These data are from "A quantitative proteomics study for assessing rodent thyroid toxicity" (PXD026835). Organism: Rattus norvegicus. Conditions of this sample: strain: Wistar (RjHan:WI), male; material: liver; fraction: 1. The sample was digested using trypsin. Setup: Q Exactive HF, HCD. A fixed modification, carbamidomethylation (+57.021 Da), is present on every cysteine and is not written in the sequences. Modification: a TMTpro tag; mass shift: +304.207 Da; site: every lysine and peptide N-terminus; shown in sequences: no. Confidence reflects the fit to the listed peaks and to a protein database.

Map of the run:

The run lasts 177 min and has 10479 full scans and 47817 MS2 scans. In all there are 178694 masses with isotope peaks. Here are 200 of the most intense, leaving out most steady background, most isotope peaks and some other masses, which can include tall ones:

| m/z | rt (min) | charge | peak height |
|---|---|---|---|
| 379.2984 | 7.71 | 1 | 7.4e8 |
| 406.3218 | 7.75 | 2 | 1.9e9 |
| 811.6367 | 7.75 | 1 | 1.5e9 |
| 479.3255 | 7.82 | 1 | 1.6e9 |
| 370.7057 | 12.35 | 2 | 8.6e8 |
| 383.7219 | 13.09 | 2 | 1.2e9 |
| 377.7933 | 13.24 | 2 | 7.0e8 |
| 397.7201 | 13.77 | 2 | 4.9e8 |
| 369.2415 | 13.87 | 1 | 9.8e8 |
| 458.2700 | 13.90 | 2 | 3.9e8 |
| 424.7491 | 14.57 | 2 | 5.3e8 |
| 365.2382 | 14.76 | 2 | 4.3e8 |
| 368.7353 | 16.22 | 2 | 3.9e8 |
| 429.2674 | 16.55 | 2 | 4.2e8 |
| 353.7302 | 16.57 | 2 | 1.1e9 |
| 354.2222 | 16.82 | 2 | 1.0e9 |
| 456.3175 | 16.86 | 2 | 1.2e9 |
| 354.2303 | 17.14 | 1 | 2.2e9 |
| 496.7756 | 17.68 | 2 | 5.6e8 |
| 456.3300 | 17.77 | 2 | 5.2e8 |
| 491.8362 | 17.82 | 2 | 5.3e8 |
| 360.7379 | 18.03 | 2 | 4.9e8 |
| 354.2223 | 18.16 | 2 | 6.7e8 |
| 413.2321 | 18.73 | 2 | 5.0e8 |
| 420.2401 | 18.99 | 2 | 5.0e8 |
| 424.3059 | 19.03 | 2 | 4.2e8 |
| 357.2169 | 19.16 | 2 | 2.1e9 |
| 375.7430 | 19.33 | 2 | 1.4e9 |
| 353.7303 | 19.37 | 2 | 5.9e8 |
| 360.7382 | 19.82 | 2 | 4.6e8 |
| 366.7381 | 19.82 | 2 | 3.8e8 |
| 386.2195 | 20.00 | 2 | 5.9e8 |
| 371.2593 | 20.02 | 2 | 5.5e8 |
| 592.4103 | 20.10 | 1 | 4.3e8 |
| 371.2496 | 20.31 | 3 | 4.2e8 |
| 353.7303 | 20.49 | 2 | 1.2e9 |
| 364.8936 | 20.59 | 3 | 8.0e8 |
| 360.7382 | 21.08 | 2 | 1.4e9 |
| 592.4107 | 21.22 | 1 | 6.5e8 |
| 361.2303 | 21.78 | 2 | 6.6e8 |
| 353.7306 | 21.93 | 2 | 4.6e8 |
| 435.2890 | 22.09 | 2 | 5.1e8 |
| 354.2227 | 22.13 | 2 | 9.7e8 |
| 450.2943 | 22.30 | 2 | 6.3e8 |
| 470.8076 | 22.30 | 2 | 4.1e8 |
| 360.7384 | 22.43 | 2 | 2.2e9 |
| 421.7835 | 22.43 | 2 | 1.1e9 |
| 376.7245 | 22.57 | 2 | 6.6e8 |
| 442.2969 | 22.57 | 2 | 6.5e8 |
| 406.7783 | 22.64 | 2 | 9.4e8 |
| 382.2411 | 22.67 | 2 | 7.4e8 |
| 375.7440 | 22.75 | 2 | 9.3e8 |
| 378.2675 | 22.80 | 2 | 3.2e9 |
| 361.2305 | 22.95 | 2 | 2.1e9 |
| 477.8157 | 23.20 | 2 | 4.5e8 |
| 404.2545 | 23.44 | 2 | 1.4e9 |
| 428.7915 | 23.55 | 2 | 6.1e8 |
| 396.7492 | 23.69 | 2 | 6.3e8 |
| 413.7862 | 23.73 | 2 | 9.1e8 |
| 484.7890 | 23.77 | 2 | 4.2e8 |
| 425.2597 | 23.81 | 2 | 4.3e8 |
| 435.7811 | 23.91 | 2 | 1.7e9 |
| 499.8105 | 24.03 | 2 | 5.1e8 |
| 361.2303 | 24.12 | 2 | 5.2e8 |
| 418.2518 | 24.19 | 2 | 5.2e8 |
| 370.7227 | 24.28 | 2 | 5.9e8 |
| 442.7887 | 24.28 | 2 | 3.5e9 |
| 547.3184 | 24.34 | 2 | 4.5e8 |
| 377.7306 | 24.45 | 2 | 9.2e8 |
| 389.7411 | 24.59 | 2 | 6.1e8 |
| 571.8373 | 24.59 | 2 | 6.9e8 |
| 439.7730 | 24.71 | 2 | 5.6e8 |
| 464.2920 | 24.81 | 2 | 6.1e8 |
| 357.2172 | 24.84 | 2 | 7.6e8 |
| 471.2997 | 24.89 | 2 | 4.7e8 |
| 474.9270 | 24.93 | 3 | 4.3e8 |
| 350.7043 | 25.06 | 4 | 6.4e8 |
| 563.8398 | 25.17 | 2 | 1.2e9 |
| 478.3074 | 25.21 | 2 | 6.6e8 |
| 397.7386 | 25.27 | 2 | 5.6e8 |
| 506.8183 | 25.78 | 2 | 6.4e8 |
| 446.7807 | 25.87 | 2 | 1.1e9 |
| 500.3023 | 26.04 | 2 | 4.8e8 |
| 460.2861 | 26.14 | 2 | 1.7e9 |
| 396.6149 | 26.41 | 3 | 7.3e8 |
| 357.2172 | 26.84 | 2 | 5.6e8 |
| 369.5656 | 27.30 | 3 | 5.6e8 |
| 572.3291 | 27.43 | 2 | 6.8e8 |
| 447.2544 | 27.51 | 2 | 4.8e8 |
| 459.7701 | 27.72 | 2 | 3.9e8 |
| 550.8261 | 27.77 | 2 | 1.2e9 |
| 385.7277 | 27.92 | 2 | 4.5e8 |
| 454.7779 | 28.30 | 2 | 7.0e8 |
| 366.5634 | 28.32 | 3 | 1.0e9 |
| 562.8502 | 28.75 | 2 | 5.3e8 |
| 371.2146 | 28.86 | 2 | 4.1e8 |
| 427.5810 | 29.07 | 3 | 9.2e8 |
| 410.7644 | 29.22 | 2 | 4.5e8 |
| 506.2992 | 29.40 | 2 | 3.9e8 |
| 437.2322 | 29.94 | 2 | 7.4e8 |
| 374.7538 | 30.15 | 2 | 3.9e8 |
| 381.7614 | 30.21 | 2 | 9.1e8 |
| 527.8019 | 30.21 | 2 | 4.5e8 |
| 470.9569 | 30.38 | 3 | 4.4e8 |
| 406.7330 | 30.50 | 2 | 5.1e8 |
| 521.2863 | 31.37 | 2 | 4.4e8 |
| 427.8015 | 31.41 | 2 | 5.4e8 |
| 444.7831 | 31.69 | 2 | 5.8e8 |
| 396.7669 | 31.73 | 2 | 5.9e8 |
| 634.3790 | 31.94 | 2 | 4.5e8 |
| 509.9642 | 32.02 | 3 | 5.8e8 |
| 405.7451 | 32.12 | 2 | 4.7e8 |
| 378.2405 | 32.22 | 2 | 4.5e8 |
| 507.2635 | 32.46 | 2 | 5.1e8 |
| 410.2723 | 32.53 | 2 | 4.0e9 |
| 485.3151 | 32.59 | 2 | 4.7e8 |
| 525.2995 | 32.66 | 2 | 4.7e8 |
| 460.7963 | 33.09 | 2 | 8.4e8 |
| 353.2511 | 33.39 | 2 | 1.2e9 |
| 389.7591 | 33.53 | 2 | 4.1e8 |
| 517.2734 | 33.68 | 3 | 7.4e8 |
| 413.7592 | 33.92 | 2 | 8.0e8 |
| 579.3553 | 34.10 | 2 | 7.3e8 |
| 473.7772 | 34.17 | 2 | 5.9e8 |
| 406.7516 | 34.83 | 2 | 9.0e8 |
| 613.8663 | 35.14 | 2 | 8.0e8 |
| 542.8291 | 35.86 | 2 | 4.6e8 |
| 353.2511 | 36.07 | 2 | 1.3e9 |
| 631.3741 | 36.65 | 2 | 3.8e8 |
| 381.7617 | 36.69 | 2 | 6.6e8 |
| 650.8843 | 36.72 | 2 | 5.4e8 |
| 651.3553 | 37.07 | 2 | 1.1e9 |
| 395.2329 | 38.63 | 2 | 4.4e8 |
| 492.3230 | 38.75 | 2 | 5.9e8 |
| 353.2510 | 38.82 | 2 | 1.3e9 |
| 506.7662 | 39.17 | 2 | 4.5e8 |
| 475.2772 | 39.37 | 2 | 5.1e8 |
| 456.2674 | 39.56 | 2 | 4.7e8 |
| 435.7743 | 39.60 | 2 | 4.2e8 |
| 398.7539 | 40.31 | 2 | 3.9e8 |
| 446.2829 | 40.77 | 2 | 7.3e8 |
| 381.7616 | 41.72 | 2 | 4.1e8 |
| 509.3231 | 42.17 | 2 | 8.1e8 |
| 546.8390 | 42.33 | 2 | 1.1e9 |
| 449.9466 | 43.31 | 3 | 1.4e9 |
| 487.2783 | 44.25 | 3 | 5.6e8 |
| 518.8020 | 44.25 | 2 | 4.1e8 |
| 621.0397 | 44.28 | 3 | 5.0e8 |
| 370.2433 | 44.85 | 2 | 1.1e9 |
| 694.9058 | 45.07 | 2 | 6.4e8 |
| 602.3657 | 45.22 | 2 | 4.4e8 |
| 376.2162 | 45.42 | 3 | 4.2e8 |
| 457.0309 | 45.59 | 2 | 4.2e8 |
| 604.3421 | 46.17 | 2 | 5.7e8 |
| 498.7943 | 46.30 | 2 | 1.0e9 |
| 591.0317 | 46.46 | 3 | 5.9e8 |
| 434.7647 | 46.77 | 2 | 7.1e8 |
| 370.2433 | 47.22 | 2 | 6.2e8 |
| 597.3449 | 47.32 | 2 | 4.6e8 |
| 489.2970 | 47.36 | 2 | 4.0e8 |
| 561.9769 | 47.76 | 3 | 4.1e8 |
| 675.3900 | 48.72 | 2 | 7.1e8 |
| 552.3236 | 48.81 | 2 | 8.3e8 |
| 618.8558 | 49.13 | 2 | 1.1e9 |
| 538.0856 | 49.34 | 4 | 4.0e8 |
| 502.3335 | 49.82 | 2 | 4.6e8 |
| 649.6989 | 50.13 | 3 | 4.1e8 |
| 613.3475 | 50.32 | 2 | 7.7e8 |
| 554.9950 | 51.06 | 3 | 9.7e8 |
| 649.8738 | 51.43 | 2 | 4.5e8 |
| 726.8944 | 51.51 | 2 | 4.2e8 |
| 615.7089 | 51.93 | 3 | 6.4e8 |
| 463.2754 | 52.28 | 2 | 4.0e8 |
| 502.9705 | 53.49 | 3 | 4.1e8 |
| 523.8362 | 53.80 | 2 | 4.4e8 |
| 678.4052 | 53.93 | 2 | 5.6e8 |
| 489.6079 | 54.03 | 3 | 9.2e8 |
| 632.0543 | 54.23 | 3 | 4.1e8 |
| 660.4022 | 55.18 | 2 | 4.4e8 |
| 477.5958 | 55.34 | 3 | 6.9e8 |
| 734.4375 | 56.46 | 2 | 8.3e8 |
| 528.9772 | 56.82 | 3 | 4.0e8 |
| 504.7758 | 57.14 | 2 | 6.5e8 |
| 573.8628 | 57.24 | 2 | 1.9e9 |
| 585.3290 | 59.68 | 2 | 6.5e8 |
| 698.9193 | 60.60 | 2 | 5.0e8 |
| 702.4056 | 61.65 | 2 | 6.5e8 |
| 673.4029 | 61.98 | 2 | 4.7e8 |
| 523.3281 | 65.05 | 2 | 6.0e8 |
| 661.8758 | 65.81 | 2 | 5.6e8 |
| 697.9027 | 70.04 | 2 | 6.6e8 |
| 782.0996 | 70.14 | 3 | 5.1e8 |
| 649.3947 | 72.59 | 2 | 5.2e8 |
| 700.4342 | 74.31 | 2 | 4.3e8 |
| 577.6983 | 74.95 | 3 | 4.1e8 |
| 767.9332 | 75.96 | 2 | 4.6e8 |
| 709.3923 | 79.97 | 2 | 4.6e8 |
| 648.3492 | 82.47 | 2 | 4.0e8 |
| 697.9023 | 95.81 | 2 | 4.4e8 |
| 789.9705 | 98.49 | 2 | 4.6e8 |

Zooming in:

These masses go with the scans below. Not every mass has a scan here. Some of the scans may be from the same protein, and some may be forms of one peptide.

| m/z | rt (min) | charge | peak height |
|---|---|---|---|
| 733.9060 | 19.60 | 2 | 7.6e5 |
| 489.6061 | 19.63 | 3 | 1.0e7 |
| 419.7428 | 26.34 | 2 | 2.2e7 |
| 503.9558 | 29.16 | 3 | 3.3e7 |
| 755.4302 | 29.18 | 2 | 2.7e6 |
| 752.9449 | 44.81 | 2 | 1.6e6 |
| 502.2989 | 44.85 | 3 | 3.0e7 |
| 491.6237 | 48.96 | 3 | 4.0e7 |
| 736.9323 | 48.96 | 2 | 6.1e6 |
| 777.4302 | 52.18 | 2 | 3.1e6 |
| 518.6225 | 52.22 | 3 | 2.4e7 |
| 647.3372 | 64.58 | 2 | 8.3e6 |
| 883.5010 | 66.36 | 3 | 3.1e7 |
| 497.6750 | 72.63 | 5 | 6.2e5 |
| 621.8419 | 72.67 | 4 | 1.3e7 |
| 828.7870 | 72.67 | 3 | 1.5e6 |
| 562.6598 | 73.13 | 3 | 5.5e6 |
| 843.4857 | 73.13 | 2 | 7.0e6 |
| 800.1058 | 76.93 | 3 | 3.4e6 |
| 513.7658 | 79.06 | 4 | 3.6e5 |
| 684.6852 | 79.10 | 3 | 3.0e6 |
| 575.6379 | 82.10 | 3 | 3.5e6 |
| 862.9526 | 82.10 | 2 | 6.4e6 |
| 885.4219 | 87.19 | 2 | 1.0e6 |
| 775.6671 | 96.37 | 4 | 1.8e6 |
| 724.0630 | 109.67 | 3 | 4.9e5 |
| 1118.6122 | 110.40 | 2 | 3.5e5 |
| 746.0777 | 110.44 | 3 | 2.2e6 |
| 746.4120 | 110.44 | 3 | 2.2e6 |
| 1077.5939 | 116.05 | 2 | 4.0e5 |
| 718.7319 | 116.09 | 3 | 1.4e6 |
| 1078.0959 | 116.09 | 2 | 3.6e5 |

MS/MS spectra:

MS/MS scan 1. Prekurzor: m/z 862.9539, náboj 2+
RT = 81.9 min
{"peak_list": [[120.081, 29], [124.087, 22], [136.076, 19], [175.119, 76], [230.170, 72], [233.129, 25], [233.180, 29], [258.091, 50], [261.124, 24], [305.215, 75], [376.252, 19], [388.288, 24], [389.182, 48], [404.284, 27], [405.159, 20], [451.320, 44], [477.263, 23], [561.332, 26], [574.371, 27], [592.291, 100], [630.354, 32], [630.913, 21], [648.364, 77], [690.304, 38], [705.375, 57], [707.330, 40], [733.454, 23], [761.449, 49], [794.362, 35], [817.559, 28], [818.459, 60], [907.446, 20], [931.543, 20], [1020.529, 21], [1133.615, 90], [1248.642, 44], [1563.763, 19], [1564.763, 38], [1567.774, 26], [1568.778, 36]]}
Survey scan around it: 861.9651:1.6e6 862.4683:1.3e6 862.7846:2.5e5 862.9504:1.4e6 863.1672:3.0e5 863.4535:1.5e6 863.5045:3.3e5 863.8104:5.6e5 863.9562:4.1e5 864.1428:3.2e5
Peak annotations:
120.081 → immonium F
175.119 → y1
258.091 → int. PC
305.215 → whole tag
405.159 → int. PCF
477.263 → b2
592.291 → b3
690.304 → y5-NH3
705.375 → b4
707.330 → y5
794.362 → y6
818.459 → b5
907.446 → y7
931.543 → b6
1020.529 → y8
1133.615 → y9
1248.642 → y10
Peptide call: GDDILLSPCFQR
P(correct): 0.99

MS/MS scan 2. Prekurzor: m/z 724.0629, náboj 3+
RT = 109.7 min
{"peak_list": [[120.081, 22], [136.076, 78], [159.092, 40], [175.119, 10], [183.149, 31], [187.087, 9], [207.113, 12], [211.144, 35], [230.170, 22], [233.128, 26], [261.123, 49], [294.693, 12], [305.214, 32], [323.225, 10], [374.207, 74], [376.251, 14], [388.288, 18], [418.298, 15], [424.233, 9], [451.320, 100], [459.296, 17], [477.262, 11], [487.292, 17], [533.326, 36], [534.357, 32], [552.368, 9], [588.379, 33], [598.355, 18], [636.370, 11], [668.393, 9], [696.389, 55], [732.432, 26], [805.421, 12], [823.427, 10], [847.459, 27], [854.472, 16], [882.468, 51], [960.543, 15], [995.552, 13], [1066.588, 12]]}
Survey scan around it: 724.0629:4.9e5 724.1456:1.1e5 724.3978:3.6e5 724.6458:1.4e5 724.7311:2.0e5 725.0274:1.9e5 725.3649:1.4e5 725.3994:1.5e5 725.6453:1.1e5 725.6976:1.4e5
Peak annotations:
136.076 → immonium Y
159.092 → immonium W
305.214 → whole tag
418.298 → b1
451.320 → y1
533.326 → b2
534.357 → y2-CH4SO
598.355 → y2
668.393 → a3
696.389 → b3
854.472 → a4
882.468 → b4
995.552 → b5
1066.588 → b6
Peptide call: LDYWLAYETIM(+15.99)K
P(correct): 0.99

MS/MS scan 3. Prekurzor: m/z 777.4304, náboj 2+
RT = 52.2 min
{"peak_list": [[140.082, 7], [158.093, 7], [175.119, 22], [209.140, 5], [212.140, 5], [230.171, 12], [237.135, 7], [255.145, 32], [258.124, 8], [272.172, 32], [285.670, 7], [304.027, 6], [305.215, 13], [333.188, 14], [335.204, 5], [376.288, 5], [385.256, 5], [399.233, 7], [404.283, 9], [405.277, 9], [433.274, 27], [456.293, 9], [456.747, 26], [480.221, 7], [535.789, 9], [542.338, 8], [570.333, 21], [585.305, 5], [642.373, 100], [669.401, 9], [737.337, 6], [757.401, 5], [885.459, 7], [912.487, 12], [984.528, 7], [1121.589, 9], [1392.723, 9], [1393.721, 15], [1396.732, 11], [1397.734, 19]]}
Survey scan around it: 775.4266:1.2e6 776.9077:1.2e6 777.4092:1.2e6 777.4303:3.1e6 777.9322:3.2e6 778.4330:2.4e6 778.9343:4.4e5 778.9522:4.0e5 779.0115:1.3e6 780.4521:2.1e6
Peak annotations:
158.093 → y1-NH3
175.119 → y1
209.140 → int. HV-CO
237.135 → int. HV
255.145 → y2-NH3
258.124 → int. WA
272.172 → y2
305.215 → whole tag
385.256 → y3
405.277 → a1
433.274 → b1
456.293 → y4
456.747 → b5 2+
480.221 → int. HVQD
542.338 → a2
570.333 → b2
585.305 → b7 2+
642.373 → y5
669.401 → b3
757.401 → y6
885.459 → y7
912.487 → b5
984.528 → y8
1121.589 → y9
Peptide call: QHVQDWAIPR
P(correct): 0.99

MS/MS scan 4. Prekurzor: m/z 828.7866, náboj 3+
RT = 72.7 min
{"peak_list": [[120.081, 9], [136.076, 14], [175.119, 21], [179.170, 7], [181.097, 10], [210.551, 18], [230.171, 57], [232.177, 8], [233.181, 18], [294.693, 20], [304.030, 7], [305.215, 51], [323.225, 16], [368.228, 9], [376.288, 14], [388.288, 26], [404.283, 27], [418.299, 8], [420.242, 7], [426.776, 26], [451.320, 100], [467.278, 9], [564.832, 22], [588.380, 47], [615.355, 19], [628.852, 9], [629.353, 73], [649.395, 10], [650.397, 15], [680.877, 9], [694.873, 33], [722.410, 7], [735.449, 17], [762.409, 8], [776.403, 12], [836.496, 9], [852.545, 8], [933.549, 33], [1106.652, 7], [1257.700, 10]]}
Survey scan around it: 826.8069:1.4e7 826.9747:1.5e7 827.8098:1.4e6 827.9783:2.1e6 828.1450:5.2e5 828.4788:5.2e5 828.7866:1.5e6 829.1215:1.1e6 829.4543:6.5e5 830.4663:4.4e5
Peak annotations:
120.081 → immonium F
136.076 → immonium Y
294.693 → y2 2+
305.215 → whole tag
368.228 → y3 2+
426.776 → b2 2+
451.320 → y1
467.278 → y5 2+
564.832 → b4 2+
588.380 → y2
629.353 → b5 2+
694.873 → b6 2+
735.449 → y3
776.403 → b7 2+
836.496 → y4
852.545 → b2
933.549 → y5
1257.700 → b5
Peptide call: KDFEEMYPTFHK
P(correct): 0.99

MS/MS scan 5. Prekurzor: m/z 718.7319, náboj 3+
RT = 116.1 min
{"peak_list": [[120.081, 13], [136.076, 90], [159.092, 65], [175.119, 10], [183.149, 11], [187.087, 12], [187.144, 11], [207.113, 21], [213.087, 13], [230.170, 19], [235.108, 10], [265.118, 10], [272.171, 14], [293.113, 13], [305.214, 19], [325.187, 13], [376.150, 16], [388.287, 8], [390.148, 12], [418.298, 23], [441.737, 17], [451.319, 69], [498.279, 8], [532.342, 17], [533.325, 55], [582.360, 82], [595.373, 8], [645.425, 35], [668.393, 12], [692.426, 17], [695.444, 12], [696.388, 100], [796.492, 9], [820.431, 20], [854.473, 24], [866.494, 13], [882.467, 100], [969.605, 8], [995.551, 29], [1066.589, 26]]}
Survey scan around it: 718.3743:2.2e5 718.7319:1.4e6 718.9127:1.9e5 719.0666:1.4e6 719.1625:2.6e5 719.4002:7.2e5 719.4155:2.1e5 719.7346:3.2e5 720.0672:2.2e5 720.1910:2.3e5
Relative to scan 2, the neutral mass is about 15.99 Da lighter. The peaks in common include scan 2's b1, b2, b3, b4, b5, b6 and y1. Shifted by that mass: scan 2's y2 to 582.360.
Peak annotations:
136.076 → immonium Y
159.092 → immonium W
207.113 → int. AY-CO
235.108 → int. AY
265.118 → int. YE-CO
293.113 → int. YE
305.214 → whole tag
418.298 → b1
451.319 → y1
533.325 → b2
582.360 → y2
668.393 → a3
695.444 → y3
696.388 → b3
796.492 → y4
854.473 → a4
882.467 → b4
995.551 → b5
1066.589 → b6
Peptide call: LDYWLAYETIMK
P(correct): 0.99
Likely interfering peptide: LNLPINIIGLAPLCENMPSGK (4+, m/z 718.91): b2 532.342, y3 595.373, b3 645.425, y4 692.426, b6 969.605

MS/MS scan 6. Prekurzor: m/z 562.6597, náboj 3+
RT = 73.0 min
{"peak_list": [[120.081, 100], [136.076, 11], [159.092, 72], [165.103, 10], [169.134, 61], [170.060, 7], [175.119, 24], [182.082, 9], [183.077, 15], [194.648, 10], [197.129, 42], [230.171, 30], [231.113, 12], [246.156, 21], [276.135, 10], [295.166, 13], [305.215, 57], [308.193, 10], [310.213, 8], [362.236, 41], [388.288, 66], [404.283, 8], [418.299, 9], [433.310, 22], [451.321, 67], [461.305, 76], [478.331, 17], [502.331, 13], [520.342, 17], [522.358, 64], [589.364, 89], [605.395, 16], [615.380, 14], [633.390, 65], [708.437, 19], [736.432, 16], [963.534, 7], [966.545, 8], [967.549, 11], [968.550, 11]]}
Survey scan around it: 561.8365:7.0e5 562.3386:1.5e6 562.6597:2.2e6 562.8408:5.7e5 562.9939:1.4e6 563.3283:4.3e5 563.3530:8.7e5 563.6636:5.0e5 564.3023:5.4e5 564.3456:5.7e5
Peak annotations:
120.081 → immonium F
159.092 → immonium W
276.135 → int. QF
305.215 → whole tag
362.236 → b1
433.310 → a2
451.321 → y1
461.305 → b2
522.358 → y2
589.364 → b3
708.437 → y3
736.432 → b4
Peptide call: GVQFQNWAK
P(correct): 0.99

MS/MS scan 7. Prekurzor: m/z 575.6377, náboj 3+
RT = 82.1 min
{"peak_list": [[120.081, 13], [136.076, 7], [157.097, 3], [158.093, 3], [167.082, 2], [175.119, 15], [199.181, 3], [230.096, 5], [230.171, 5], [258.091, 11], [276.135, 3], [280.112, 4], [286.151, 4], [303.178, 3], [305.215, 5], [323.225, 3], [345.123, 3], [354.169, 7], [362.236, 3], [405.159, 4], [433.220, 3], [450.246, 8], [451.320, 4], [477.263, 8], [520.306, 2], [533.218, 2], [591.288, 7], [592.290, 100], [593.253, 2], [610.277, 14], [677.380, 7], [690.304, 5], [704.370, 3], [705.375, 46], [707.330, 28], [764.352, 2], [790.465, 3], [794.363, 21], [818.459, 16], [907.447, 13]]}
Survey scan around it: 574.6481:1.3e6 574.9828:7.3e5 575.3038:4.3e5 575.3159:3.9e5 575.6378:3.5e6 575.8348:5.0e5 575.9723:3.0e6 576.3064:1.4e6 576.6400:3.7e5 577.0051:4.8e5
The same neutral mass as scan 1, at another charge and at about the same time. Shared peaks include scan 1's b2, b3, b4, b5, y1, y5, y6 and y7.
Peak annotations:
120.081 → immonium F
158.093 → y1-NH3
175.119 → y1
230.096 → int. PC-CO
258.091 → int. PC
276.135 → int. FQ
286.151 → y2-NH3
303.178 → y2
305.215 → whole tag
345.123 → int. SPC
354.169 → y5 2+
362.236 → b1
405.159 → int. PCF
433.220 → y3-NH3
450.246 → y3
477.263 → b2
533.218 → int. PCFQ
592.290 → b3
593.253 → y4-NH3
610.277 → y4
677.380 → a4
690.304 → y5-NH3
705.375 → b4
707.330 → y5
790.465 → a5
794.363 → y6
818.459 → b5
907.447 → y7
Peptide call: GDDILLSPCFQR
P(correct): 0.99

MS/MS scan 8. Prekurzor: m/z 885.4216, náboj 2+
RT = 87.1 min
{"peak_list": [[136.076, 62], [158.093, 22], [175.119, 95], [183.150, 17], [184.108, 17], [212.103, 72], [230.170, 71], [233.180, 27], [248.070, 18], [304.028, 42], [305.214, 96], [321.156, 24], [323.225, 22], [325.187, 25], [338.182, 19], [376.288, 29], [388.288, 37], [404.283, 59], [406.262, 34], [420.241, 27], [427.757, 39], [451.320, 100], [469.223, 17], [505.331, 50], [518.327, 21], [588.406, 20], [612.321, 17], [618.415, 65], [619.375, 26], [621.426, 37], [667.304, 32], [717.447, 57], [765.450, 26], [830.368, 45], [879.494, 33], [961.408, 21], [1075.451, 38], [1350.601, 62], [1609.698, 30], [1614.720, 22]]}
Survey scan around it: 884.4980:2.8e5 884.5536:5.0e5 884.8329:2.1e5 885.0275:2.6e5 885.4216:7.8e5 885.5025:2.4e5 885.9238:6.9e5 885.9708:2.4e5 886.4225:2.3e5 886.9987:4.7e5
Peak annotations:
136.076 → immonium Y
158.093 → y1-NH3
175.119 → y1
305.214 → whole tag
321.156 → y2-NH3
338.182 → y2
420.241 → b1
469.223 → y3
667.304 → b3
830.368 → b4
961.408 → b5
1075.451 → b6
1350.601 → y10
Peptide call: DSCYMNIIMYR
P(correct): 0.99

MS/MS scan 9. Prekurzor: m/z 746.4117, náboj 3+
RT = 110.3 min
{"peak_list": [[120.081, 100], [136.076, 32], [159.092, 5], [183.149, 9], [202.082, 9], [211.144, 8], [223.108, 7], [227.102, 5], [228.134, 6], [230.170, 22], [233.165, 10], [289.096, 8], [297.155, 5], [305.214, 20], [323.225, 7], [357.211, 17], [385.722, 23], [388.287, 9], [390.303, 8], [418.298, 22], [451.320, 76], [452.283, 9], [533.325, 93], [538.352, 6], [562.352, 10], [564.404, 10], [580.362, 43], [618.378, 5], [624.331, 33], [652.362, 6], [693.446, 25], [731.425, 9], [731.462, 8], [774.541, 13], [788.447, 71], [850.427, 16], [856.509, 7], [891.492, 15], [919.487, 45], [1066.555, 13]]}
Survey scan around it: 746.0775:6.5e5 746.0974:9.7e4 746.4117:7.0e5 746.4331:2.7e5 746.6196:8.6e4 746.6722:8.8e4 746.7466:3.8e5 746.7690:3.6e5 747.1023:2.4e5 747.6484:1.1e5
Peak annotations:
120.081 → immonium F
136.076 → immonium Y
202.082 → int. NS
228.134 → int. LN
305.214 → whole tag
390.303 → a1
418.298 → b1
451.320 → y1
533.325 → b2
562.352 → y2-H2O
580.362 → y2
693.446 → y3
731.425 → b4
788.447 → b5
856.509 → y4
891.492 → a6
919.487 → b6
1066.555 → b7
Peptide call: LDPTGMFLNSYLEK with an M+1 precursor
P(correct): 0.99

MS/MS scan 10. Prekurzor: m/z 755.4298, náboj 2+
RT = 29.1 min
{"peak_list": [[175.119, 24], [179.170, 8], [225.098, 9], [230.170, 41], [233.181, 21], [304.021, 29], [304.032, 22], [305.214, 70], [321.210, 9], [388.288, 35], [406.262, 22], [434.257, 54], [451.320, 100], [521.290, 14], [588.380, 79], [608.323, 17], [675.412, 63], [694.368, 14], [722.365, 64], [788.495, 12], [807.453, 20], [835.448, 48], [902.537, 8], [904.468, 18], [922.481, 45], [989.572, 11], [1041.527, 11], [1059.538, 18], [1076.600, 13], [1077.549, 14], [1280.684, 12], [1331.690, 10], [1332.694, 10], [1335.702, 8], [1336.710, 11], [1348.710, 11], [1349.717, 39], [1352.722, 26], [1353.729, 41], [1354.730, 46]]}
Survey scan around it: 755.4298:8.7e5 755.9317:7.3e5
Peak annotations:
225.098 → int. SH
305.214 → whole tag
406.262 → a1
434.257 → b1
451.320 → y1
521.290 → b2
588.380 → y2
608.323 → b3
675.412 → y3
694.368 → a4
722.365 → b4
788.495 → y4
807.453 → a5
835.448 → b5
902.537 → y5
904.468 → b6-H2O
922.481 → b6
989.572 → y6
1041.527 → b7-H2O
1059.538 → b7
1076.600 → y7
Peptide call: ESSNLSHK
P(correct): 0.99

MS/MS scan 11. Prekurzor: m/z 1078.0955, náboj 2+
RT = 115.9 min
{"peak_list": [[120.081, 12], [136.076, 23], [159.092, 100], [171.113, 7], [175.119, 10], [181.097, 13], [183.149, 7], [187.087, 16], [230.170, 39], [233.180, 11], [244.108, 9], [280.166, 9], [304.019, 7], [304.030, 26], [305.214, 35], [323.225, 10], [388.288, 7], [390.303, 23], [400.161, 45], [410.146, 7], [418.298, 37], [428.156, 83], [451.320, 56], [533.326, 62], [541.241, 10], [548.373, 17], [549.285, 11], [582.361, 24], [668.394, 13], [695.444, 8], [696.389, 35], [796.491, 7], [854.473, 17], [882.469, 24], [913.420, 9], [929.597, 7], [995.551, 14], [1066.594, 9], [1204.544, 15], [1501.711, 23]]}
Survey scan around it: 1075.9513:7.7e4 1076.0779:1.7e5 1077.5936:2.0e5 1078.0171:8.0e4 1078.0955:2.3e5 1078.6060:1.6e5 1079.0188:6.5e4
Peak annotations:
136.076 → immonium Y
159.092 → immonium W
305.214 → whole tag
390.303 → a1
418.298 → b1
451.320 → y1
533.326 → b2
582.361 → y2
668.394 → a3
695.444 → y3
696.389 → b3
796.491 → y4
854.473 → a4
882.469 → b4
995.551 → b5
1066.594 → b6
Peptide call: LDYWLAYETIMK with an M+1 precursor
P(correct): 0.99

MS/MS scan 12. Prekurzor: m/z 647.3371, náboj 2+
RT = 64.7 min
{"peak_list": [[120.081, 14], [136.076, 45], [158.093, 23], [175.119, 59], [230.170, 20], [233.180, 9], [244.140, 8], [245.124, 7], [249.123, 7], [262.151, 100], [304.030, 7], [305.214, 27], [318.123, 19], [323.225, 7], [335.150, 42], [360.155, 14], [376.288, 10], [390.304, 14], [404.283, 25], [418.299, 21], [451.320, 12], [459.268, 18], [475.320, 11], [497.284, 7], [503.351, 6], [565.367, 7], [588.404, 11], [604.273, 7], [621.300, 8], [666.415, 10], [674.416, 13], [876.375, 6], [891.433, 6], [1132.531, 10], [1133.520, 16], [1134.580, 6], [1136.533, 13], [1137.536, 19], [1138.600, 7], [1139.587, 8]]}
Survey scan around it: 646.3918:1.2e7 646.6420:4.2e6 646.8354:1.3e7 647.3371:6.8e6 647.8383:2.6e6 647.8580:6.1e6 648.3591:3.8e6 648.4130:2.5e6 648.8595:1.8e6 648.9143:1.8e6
Peak annotations:
120.081 → immonium F
136.076 → immonium Y
158.093 → y1-NH3
175.119 → y1
305.214 → whole tag
318.123 → y2-NH3
335.150 → y2
390.304 → a1
418.299 → b1
565.367 → b2
666.415 → b3
Peptide call: IFTYECR with an M+1 precursor
P(correct): 0.95

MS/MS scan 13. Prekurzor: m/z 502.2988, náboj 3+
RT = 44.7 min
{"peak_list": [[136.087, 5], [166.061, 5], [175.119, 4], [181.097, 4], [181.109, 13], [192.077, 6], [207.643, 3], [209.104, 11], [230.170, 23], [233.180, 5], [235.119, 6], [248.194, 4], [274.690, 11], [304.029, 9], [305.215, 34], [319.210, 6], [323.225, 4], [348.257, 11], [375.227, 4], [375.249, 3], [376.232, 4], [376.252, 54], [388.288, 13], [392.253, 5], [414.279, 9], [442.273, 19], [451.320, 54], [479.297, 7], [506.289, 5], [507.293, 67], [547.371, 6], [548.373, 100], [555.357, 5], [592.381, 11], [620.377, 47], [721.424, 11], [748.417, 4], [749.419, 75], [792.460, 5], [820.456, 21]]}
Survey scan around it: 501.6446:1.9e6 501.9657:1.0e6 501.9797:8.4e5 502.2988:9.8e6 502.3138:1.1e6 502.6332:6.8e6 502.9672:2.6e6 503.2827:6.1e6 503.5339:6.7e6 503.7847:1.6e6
Peak annotations:
181.109 → int. AH-CO
209.104 → int. AH
235.119 → int. HP
274.690 → y2 2+
305.215 → whole tag
348.257 → a1
376.252 → b1
451.320 → y1
479.297 → a2
507.293 → b2
548.373 → y2
592.381 → a3
620.377 → b3
721.424 → a4
749.419 → b4
792.460 → a5
820.456 → b5
Peptide call: AMLEAHPK
P(correct): 0.99

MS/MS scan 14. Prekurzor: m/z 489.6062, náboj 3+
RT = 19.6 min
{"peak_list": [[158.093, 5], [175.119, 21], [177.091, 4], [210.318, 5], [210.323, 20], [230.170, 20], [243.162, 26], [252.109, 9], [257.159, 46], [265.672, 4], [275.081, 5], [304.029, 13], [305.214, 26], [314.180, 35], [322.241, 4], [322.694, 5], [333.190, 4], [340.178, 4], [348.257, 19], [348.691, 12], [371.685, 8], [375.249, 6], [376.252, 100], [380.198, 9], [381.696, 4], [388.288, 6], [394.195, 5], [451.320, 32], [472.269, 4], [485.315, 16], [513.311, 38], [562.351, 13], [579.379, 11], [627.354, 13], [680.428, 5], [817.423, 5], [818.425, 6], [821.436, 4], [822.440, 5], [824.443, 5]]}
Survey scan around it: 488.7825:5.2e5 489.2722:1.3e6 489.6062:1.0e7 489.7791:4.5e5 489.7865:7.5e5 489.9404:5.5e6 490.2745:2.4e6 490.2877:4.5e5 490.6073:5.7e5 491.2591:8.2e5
Peak annotations:
252.109 → int. HN
257.159 → b2 2+
275.081 → int. NC
305.214 → whole tag
314.180 → b3 2+
348.257 → a1
376.252 → b1
394.195 → b4 2+
451.320 → y1
485.315 → a2
513.311 → b2
562.351 → y2-NH3
579.379 → y2
627.354 → b3
680.428 → y3
822.440 → y4-H2O
Peptide call: AHNCTQK
P(correct): 0.99

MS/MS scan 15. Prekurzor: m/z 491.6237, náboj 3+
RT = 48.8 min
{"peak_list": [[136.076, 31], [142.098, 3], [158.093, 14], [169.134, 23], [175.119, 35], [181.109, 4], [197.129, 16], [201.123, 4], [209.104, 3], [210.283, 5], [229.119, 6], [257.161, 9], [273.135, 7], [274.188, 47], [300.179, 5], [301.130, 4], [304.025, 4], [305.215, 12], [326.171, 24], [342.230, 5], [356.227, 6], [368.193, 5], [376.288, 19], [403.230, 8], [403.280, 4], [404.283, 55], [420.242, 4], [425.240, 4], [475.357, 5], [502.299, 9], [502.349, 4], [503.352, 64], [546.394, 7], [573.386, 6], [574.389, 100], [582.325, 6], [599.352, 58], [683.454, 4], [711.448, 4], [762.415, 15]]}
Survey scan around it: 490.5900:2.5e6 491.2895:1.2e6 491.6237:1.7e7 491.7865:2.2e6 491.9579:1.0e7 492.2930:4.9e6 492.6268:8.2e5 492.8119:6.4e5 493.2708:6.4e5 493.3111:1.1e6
Peak annotations:
136.076 → immonium Y
158.093 → y1-NH3
169.134 → int. PV-CO
175.119 → y1
181.109 → int. AH-CO
197.129 → int. PV
201.123 → int. VE-CO
209.104 → int. AH
229.119 → int. VE
257.161 → y2-NH3
273.135 → int. HY-CO
274.188 → y2
300.179 → y5 2+
301.130 → int. HY
305.215 → whole tag
326.171 → int. PVE
356.227 → b4 2+
376.288 → a1
403.230 → y3
404.283 → b1
425.240 → int. PVEV
475.357 → a2
502.299 → y4
503.352 → b2
546.394 → a3
574.389 → b3
582.325 → y5-NH3
599.352 → y5
683.454 → a4
711.448 → b4
762.415 → y6
Peptide call: VVAHYPVEVR
P(correct): 0.99

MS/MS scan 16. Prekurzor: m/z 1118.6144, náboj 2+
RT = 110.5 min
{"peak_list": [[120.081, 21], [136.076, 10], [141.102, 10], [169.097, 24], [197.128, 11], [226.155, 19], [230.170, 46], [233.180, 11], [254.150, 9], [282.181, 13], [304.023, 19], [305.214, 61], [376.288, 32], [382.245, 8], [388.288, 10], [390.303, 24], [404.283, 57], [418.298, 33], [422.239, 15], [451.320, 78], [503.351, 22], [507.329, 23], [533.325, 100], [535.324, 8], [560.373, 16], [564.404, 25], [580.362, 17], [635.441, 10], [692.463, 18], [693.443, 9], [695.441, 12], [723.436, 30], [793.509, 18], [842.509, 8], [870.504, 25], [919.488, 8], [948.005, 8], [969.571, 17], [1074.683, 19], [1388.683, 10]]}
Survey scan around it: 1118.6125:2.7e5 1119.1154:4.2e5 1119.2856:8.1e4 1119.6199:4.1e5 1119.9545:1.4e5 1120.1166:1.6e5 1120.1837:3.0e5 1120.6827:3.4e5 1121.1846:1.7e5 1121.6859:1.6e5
Peak annotations:
120.081 → immonium F
136.076 → immonium Y
305.214 → whole tag
390.303 → a1
418.298 → b1
451.320 → y1
533.325 → b2
580.362 → y2
693.443 → y3
919.488 → b6
Peptide call: LDPTGMFLNSYLEK
P(correct): 0.90

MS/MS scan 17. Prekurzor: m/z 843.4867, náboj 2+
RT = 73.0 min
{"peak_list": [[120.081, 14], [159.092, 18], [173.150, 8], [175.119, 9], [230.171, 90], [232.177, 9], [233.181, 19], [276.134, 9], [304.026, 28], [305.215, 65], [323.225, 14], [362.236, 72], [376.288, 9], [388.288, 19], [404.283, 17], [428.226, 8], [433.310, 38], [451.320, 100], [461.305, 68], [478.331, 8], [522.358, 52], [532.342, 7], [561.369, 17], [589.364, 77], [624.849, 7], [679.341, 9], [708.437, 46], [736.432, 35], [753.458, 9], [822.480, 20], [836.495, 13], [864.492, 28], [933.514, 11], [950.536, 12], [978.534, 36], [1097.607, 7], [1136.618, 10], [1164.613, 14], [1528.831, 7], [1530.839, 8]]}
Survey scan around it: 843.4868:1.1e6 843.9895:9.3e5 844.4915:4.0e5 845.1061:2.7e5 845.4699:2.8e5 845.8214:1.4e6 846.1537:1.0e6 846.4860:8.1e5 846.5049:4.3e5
Same neutral mass as scan 6, in a different charge state and at about the same time. Shared peaks include that scan's b1, b2, b3, b4, y1, y2 and y3.
Peak annotations:
120.081 → immonium F
159.092 → immonium W
276.134 → int. QF
305.215 → whole tag
362.236 → b1
433.310 → a2
451.320 → y1
461.305 → b2
522.358 → y2
561.369 → a3
589.364 → b3
708.437 → y3
736.432 → b4
822.480 → y4
836.495 → a5
864.492 → b5
933.514 → y5-NH3
950.536 → y5
978.534 → b6
1097.607 → y6
1136.618 → a7
1164.613 → b7
Peptide call: GVQFQNWAK
P(correct): 0.99

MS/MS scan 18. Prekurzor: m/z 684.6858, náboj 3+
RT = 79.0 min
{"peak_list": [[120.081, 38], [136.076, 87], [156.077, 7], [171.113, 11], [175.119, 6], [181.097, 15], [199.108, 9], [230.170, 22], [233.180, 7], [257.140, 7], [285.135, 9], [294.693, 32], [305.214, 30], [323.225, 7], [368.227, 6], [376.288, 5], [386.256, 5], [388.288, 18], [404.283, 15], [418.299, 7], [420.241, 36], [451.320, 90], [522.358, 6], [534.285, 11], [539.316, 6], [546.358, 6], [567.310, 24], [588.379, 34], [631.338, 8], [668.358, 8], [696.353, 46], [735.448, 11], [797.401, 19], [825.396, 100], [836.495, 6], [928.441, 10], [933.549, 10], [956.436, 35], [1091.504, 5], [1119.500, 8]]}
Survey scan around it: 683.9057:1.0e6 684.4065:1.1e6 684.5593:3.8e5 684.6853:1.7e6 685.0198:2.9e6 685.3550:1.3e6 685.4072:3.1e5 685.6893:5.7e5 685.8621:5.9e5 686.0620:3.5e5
Compared with scan 4, this peptide measures about 432.30 Da lighter. Shared peaks include that scan's y1, y2, y2 2+, y3, y3 2+, y4 and y5. Moved by the same mass: scan 4's b2 to 420.241 (b1 here), b5 to 825.396 (b4 here).
Peak annotations:
120.081 → immonium F
136.076 → immonium Y
171.113 → int. PT-CO
181.097 → int. PT-H2O
199.108 → int. PT
257.140 → int. FH-CO
285.135 → int. FH
294.693 → y2 2+
305.214 → whole tag
368.227 → y3 2+
420.241 → b1
451.320 → y1
539.316 → a2
567.310 → b2
588.379 → y2
668.358 → a3
696.353 → b3
735.448 → y3
797.401 → a4
825.396 → b4
836.495 → y4
928.441 → a5
933.549 → y5
956.436 → b5
1091.504 → a6
1119.500 → b6
Peptide call: DFEEMYPTFHK
P(correct): 0.99

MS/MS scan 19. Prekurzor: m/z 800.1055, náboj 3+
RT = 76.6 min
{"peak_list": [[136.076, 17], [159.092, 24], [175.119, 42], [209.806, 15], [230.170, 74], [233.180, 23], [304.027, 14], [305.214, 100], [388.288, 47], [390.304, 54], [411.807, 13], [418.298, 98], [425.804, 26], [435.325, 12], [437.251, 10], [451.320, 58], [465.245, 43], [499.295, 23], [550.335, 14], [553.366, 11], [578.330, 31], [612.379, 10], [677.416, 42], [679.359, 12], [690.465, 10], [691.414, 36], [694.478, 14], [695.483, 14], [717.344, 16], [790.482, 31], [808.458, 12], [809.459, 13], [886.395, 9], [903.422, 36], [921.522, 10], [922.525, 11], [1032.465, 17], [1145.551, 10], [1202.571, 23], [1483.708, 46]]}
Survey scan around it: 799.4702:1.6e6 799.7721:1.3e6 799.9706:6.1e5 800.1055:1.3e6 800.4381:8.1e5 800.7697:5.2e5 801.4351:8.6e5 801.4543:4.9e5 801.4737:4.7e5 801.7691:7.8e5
Peak annotations: no ion series assigned
Peptide call: no reliable match

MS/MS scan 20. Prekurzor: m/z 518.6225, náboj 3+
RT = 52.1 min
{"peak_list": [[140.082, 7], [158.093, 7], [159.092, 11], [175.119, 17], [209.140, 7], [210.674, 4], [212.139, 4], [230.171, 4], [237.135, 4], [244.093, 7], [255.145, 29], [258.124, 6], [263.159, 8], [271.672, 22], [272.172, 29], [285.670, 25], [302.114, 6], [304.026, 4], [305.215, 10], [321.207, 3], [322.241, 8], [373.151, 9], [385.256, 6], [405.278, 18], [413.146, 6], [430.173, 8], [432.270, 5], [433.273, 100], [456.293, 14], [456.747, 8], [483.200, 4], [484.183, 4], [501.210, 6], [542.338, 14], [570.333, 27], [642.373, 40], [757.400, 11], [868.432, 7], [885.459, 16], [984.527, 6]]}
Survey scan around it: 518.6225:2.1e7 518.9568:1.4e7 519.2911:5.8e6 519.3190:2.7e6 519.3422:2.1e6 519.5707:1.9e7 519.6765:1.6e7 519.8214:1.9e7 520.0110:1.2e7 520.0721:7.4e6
The same neutral mass as scan 3, in a different charge state and at about the same time. Shared peaks include that scan's y1, y2, y3, y4, y5, y6, y7 and y8.
Peak annotations:
158.093 → y1-NH3
159.092 → immonium W
175.119 → y1
209.140 → int. HV-CO
237.135 → int. HV
244.093 → int. QD
255.145 → y2-NH3
258.124 → int. WA
272.172 → y2
285.670 → b2 2+
302.114 → int. DW
305.215 → whole tag
373.151 → int. DWA
385.256 → y3
405.278 → a1
430.173 → int. QDW
433.273 → b1
456.293 → y4
456.747 → b5 2+
501.210 → int. QDWA
542.338 → a2
570.333 → b2
642.373 → y5
757.400 → y6
868.432 → y7-NH3
885.459 → y7
984.527 → y8
Peptide call: QHVQDWAIPR
P(correct): 0.99

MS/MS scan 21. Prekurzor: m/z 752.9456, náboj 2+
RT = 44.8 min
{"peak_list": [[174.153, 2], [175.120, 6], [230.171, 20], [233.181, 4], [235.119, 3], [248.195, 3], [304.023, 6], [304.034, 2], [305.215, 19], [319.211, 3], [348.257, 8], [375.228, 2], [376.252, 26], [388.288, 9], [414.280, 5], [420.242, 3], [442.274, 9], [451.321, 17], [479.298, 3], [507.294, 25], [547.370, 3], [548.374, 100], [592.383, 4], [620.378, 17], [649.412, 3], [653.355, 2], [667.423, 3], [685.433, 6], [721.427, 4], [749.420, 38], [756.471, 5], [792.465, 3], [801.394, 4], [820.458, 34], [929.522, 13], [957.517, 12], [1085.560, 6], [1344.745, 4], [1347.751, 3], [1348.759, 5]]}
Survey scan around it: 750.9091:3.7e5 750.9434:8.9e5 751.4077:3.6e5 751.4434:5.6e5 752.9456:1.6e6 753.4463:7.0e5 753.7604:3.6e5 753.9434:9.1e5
The same neutral mass as scan 13, at another charge and at about the same time. The peaks in common include scan 13's b1, b2, b3, b4, b5, y1 and y2.
Peak annotations:
235.119 → int. HP
305.215 → whole tag
348.257 → a1
376.252 → b1
451.321 → y1
479.298 → a2
507.294 → b2
548.374 → y2
592.383 → a3
620.378 → b3
667.423 → y3-H2O
685.433 → y3
721.427 → a4
749.420 → b4
756.471 → y4
792.465 → a5
820.458 → b5
929.522 → a6
957.517 → b6
Peptide call: AMLEAHPK
P(correct): 0.99

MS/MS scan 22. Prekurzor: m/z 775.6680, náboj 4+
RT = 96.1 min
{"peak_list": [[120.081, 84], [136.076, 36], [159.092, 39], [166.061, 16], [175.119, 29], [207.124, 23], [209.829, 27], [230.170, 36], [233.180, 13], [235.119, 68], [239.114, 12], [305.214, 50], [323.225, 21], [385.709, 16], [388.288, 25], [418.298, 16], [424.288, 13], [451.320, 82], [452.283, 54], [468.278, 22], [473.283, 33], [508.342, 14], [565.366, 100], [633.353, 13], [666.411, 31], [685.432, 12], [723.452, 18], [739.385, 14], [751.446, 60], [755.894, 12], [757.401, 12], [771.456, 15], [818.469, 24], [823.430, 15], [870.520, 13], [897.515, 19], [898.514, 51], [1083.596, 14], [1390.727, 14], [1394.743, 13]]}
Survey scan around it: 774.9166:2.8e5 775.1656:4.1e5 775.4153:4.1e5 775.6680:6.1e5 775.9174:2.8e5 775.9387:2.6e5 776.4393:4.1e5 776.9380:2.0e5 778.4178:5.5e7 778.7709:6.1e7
Peak annotations:
120.081 → immonium F
136.076 → immonium Y
159.092 → immonium W
207.124 → int. PH-CO
235.119 → int. PH
239.114 → int. HT
305.214 → whole tag
424.288 → a1
451.320 → y1
452.283 → b1
565.366 → b2
666.411 → y3
723.452 → a3
751.446 → b3
870.520 → a4
898.514 → b4
Peptide call: FLWFPHTENVSIIYQDHTNK with an M+2 precursor
P(correct): 0.85

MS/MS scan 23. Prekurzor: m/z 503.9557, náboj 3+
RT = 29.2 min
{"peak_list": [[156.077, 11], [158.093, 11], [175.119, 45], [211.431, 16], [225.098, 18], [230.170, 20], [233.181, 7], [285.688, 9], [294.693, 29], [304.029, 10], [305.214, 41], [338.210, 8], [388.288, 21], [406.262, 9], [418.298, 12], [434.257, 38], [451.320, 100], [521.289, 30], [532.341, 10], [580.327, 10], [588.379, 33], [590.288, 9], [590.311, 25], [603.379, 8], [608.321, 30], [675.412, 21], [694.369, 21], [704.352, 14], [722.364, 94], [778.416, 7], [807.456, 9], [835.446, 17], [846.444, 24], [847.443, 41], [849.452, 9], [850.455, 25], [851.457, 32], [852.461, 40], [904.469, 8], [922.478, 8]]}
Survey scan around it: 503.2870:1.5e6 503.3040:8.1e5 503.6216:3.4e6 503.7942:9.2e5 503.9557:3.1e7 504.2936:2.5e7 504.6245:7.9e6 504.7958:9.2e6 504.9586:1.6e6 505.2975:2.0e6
Same neutral mass as scan 10, at another charge and at about the same time. Recurring here: scan 10's b2, b3, b4, b5, b6, y1, y2 and y3.
Peak annotations:
225.098 → int. SH
294.693 → y2 2+
305.214 → whole tag
338.210 → y3 2+
406.262 → a1
434.257 → b1
451.320 → y1
521.289 → b2
580.327 → a3
588.379 → y2
590.311 → b3-H2O
608.321 → b3
675.412 → y3
694.369 → a4
704.352 → b4-H2O
722.364 → b4
807.456 → a5
835.446 → b5
904.469 → b6-H2O
922.478 → b6
Peptide call: ESSNLSHK
P(correct): 0.99

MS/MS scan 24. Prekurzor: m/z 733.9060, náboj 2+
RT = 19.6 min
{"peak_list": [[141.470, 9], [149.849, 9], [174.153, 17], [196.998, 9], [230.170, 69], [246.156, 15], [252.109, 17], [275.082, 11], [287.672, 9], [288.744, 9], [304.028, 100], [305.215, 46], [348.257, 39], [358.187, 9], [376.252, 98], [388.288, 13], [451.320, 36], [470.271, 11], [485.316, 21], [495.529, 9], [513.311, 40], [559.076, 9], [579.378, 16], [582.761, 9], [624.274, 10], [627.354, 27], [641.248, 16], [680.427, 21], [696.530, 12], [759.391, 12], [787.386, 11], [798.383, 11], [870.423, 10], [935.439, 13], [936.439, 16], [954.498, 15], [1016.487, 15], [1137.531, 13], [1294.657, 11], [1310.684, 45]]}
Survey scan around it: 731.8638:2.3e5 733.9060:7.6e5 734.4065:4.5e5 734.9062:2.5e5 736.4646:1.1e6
The same neutral mass as scan 14, in a different charge state and at about the same time. The peaks in common include that scan's b1, b2, b3, y1, y2 and y3.
Peak annotations:
305.215 → whole tag
348.257 → a1
376.252 → b1
451.320 → y1
485.316 → a2
513.311 → b2
579.378 → y2
627.354 → b3
680.427 → y3
759.391 → a4
787.386 → b4
870.423 → b5-H2O
954.498 → y5
1016.487 → b6
Peptide call: AHNCTQK
P(correct): 0.99

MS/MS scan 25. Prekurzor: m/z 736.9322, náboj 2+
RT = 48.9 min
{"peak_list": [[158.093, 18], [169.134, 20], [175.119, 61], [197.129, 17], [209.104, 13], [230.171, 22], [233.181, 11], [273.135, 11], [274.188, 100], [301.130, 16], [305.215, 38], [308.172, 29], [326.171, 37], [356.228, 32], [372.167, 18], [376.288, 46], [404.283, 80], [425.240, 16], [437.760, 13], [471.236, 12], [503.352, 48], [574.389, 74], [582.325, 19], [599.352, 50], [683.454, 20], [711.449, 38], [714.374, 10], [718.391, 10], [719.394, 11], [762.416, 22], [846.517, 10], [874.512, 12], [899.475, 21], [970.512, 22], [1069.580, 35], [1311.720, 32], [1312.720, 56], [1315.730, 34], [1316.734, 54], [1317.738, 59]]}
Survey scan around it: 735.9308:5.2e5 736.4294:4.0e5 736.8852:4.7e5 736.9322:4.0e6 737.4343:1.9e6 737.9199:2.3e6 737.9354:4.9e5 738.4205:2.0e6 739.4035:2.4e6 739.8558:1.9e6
Same neutral mass as scan 15, in a different charge state and at about the same time. Recurring here: scan 15's b1, b2, b3, b4, y1, y2, y5 and y6.
Peak annotations:
158.093 → y1-NH3
169.134 → int. PV-CO
175.119 → y1
197.129 → int. PV
209.104 → int. AH
273.135 → int. HY-CO
274.188 → y2
301.130 → int. HY
305.215 → whole tag
308.172 → int. VAH
326.171 → int. PVE
372.167 → int. AHY
376.288 → a1
404.283 → b1
425.240 → int. PVEV
437.760 → b5 2+
471.236 → int. VAHY
503.352 → b2
574.389 → b3
582.325 → y5-NH3
599.352 → y5
683.454 → a4
711.449 → b4
762.416 → y6
846.517 → a5
874.512 → b5
899.475 → y7
970.512 → y8
1069.580 → y9
Peptide call: VVAHYPVEVR
P(correct): 0.99

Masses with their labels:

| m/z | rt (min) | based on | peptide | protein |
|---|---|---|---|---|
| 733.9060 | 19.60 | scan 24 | AHNCTQK | Gulo |
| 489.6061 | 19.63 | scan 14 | AHNCTQK | Gulo |
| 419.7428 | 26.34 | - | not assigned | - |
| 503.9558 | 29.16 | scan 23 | ESSNLSHK | Gulo |
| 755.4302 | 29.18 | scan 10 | ESSNLSHK | Gulo |
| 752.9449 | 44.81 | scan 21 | AMLEAHPK | Gulo |
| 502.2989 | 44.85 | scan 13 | AMLEAHPK | Gulo |
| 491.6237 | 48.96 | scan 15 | VVAHYPVEVR | Gulo |
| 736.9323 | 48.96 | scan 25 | VVAHYPVEVR | Gulo |
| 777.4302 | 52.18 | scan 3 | QHVQDWAIPR | Gulo |
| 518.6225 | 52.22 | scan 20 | QHVQDWAIPR | Gulo |
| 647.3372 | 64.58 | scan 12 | IFTYECR with an M+1 precursor | Gulo |
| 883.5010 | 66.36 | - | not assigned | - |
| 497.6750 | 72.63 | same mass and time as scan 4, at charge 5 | KDFEEMYPTFHK | Gulo |
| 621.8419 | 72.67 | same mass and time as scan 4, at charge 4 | KDFEEMYPTFHK | Gulo |
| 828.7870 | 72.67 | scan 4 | KDFEEMYPTFHK | Gulo |
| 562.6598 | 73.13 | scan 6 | GVQFQNWAK | Gulo |
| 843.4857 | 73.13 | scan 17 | GVQFQNWAK | Gulo |
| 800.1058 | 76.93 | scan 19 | not assigned | - |
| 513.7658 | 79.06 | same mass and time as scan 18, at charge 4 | DFEEMYPTFHK | Gulo |
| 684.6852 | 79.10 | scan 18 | DFEEMYPTFHK | Gulo |
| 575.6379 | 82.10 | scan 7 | GDDILLSPCFQR | Gulo |
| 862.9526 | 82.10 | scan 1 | GDDILLSPCFQR | Gulo |
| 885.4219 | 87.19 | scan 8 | DSCYMNIIMYR | Gulo |
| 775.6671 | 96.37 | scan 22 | FLWFPHTENVSIIYQDHTNK with an M+2 precursor | Gulo |
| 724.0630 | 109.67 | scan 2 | LDYWLAYETIM(+15.99)K | Gulo |
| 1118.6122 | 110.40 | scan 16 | LDPTGMFLNSYLEK | Gulo |
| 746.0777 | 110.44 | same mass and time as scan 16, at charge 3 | LDPTGMFLNSYLEK | Gulo |
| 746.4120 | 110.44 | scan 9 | LDPTGMFLNSYLEK with an M+1 precursor | Gulo |
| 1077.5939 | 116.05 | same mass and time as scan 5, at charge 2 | LDYWLAYETIMK | Gulo |
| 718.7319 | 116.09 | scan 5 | LDYWLAYETIMK | Gulo |
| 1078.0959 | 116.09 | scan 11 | LDYWLAYETIMK with an M+1 precursor | Gulo |

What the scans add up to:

- Scans 1, 2, 3, 4, 5, 6, 7, 8, 9, 10, 11, 12, 13, 14, 15, 16, 17, 18, 20, 21, 22, 23, 24 and 25: 14 peptides of L-gulonolactone oxidase (Gulo, P10867). These scans cover residues 7-15, 218-237, 287-301, 304-313, 325-342, 346-368, 377-388, 399-416 and 424-437 of its 440 residues.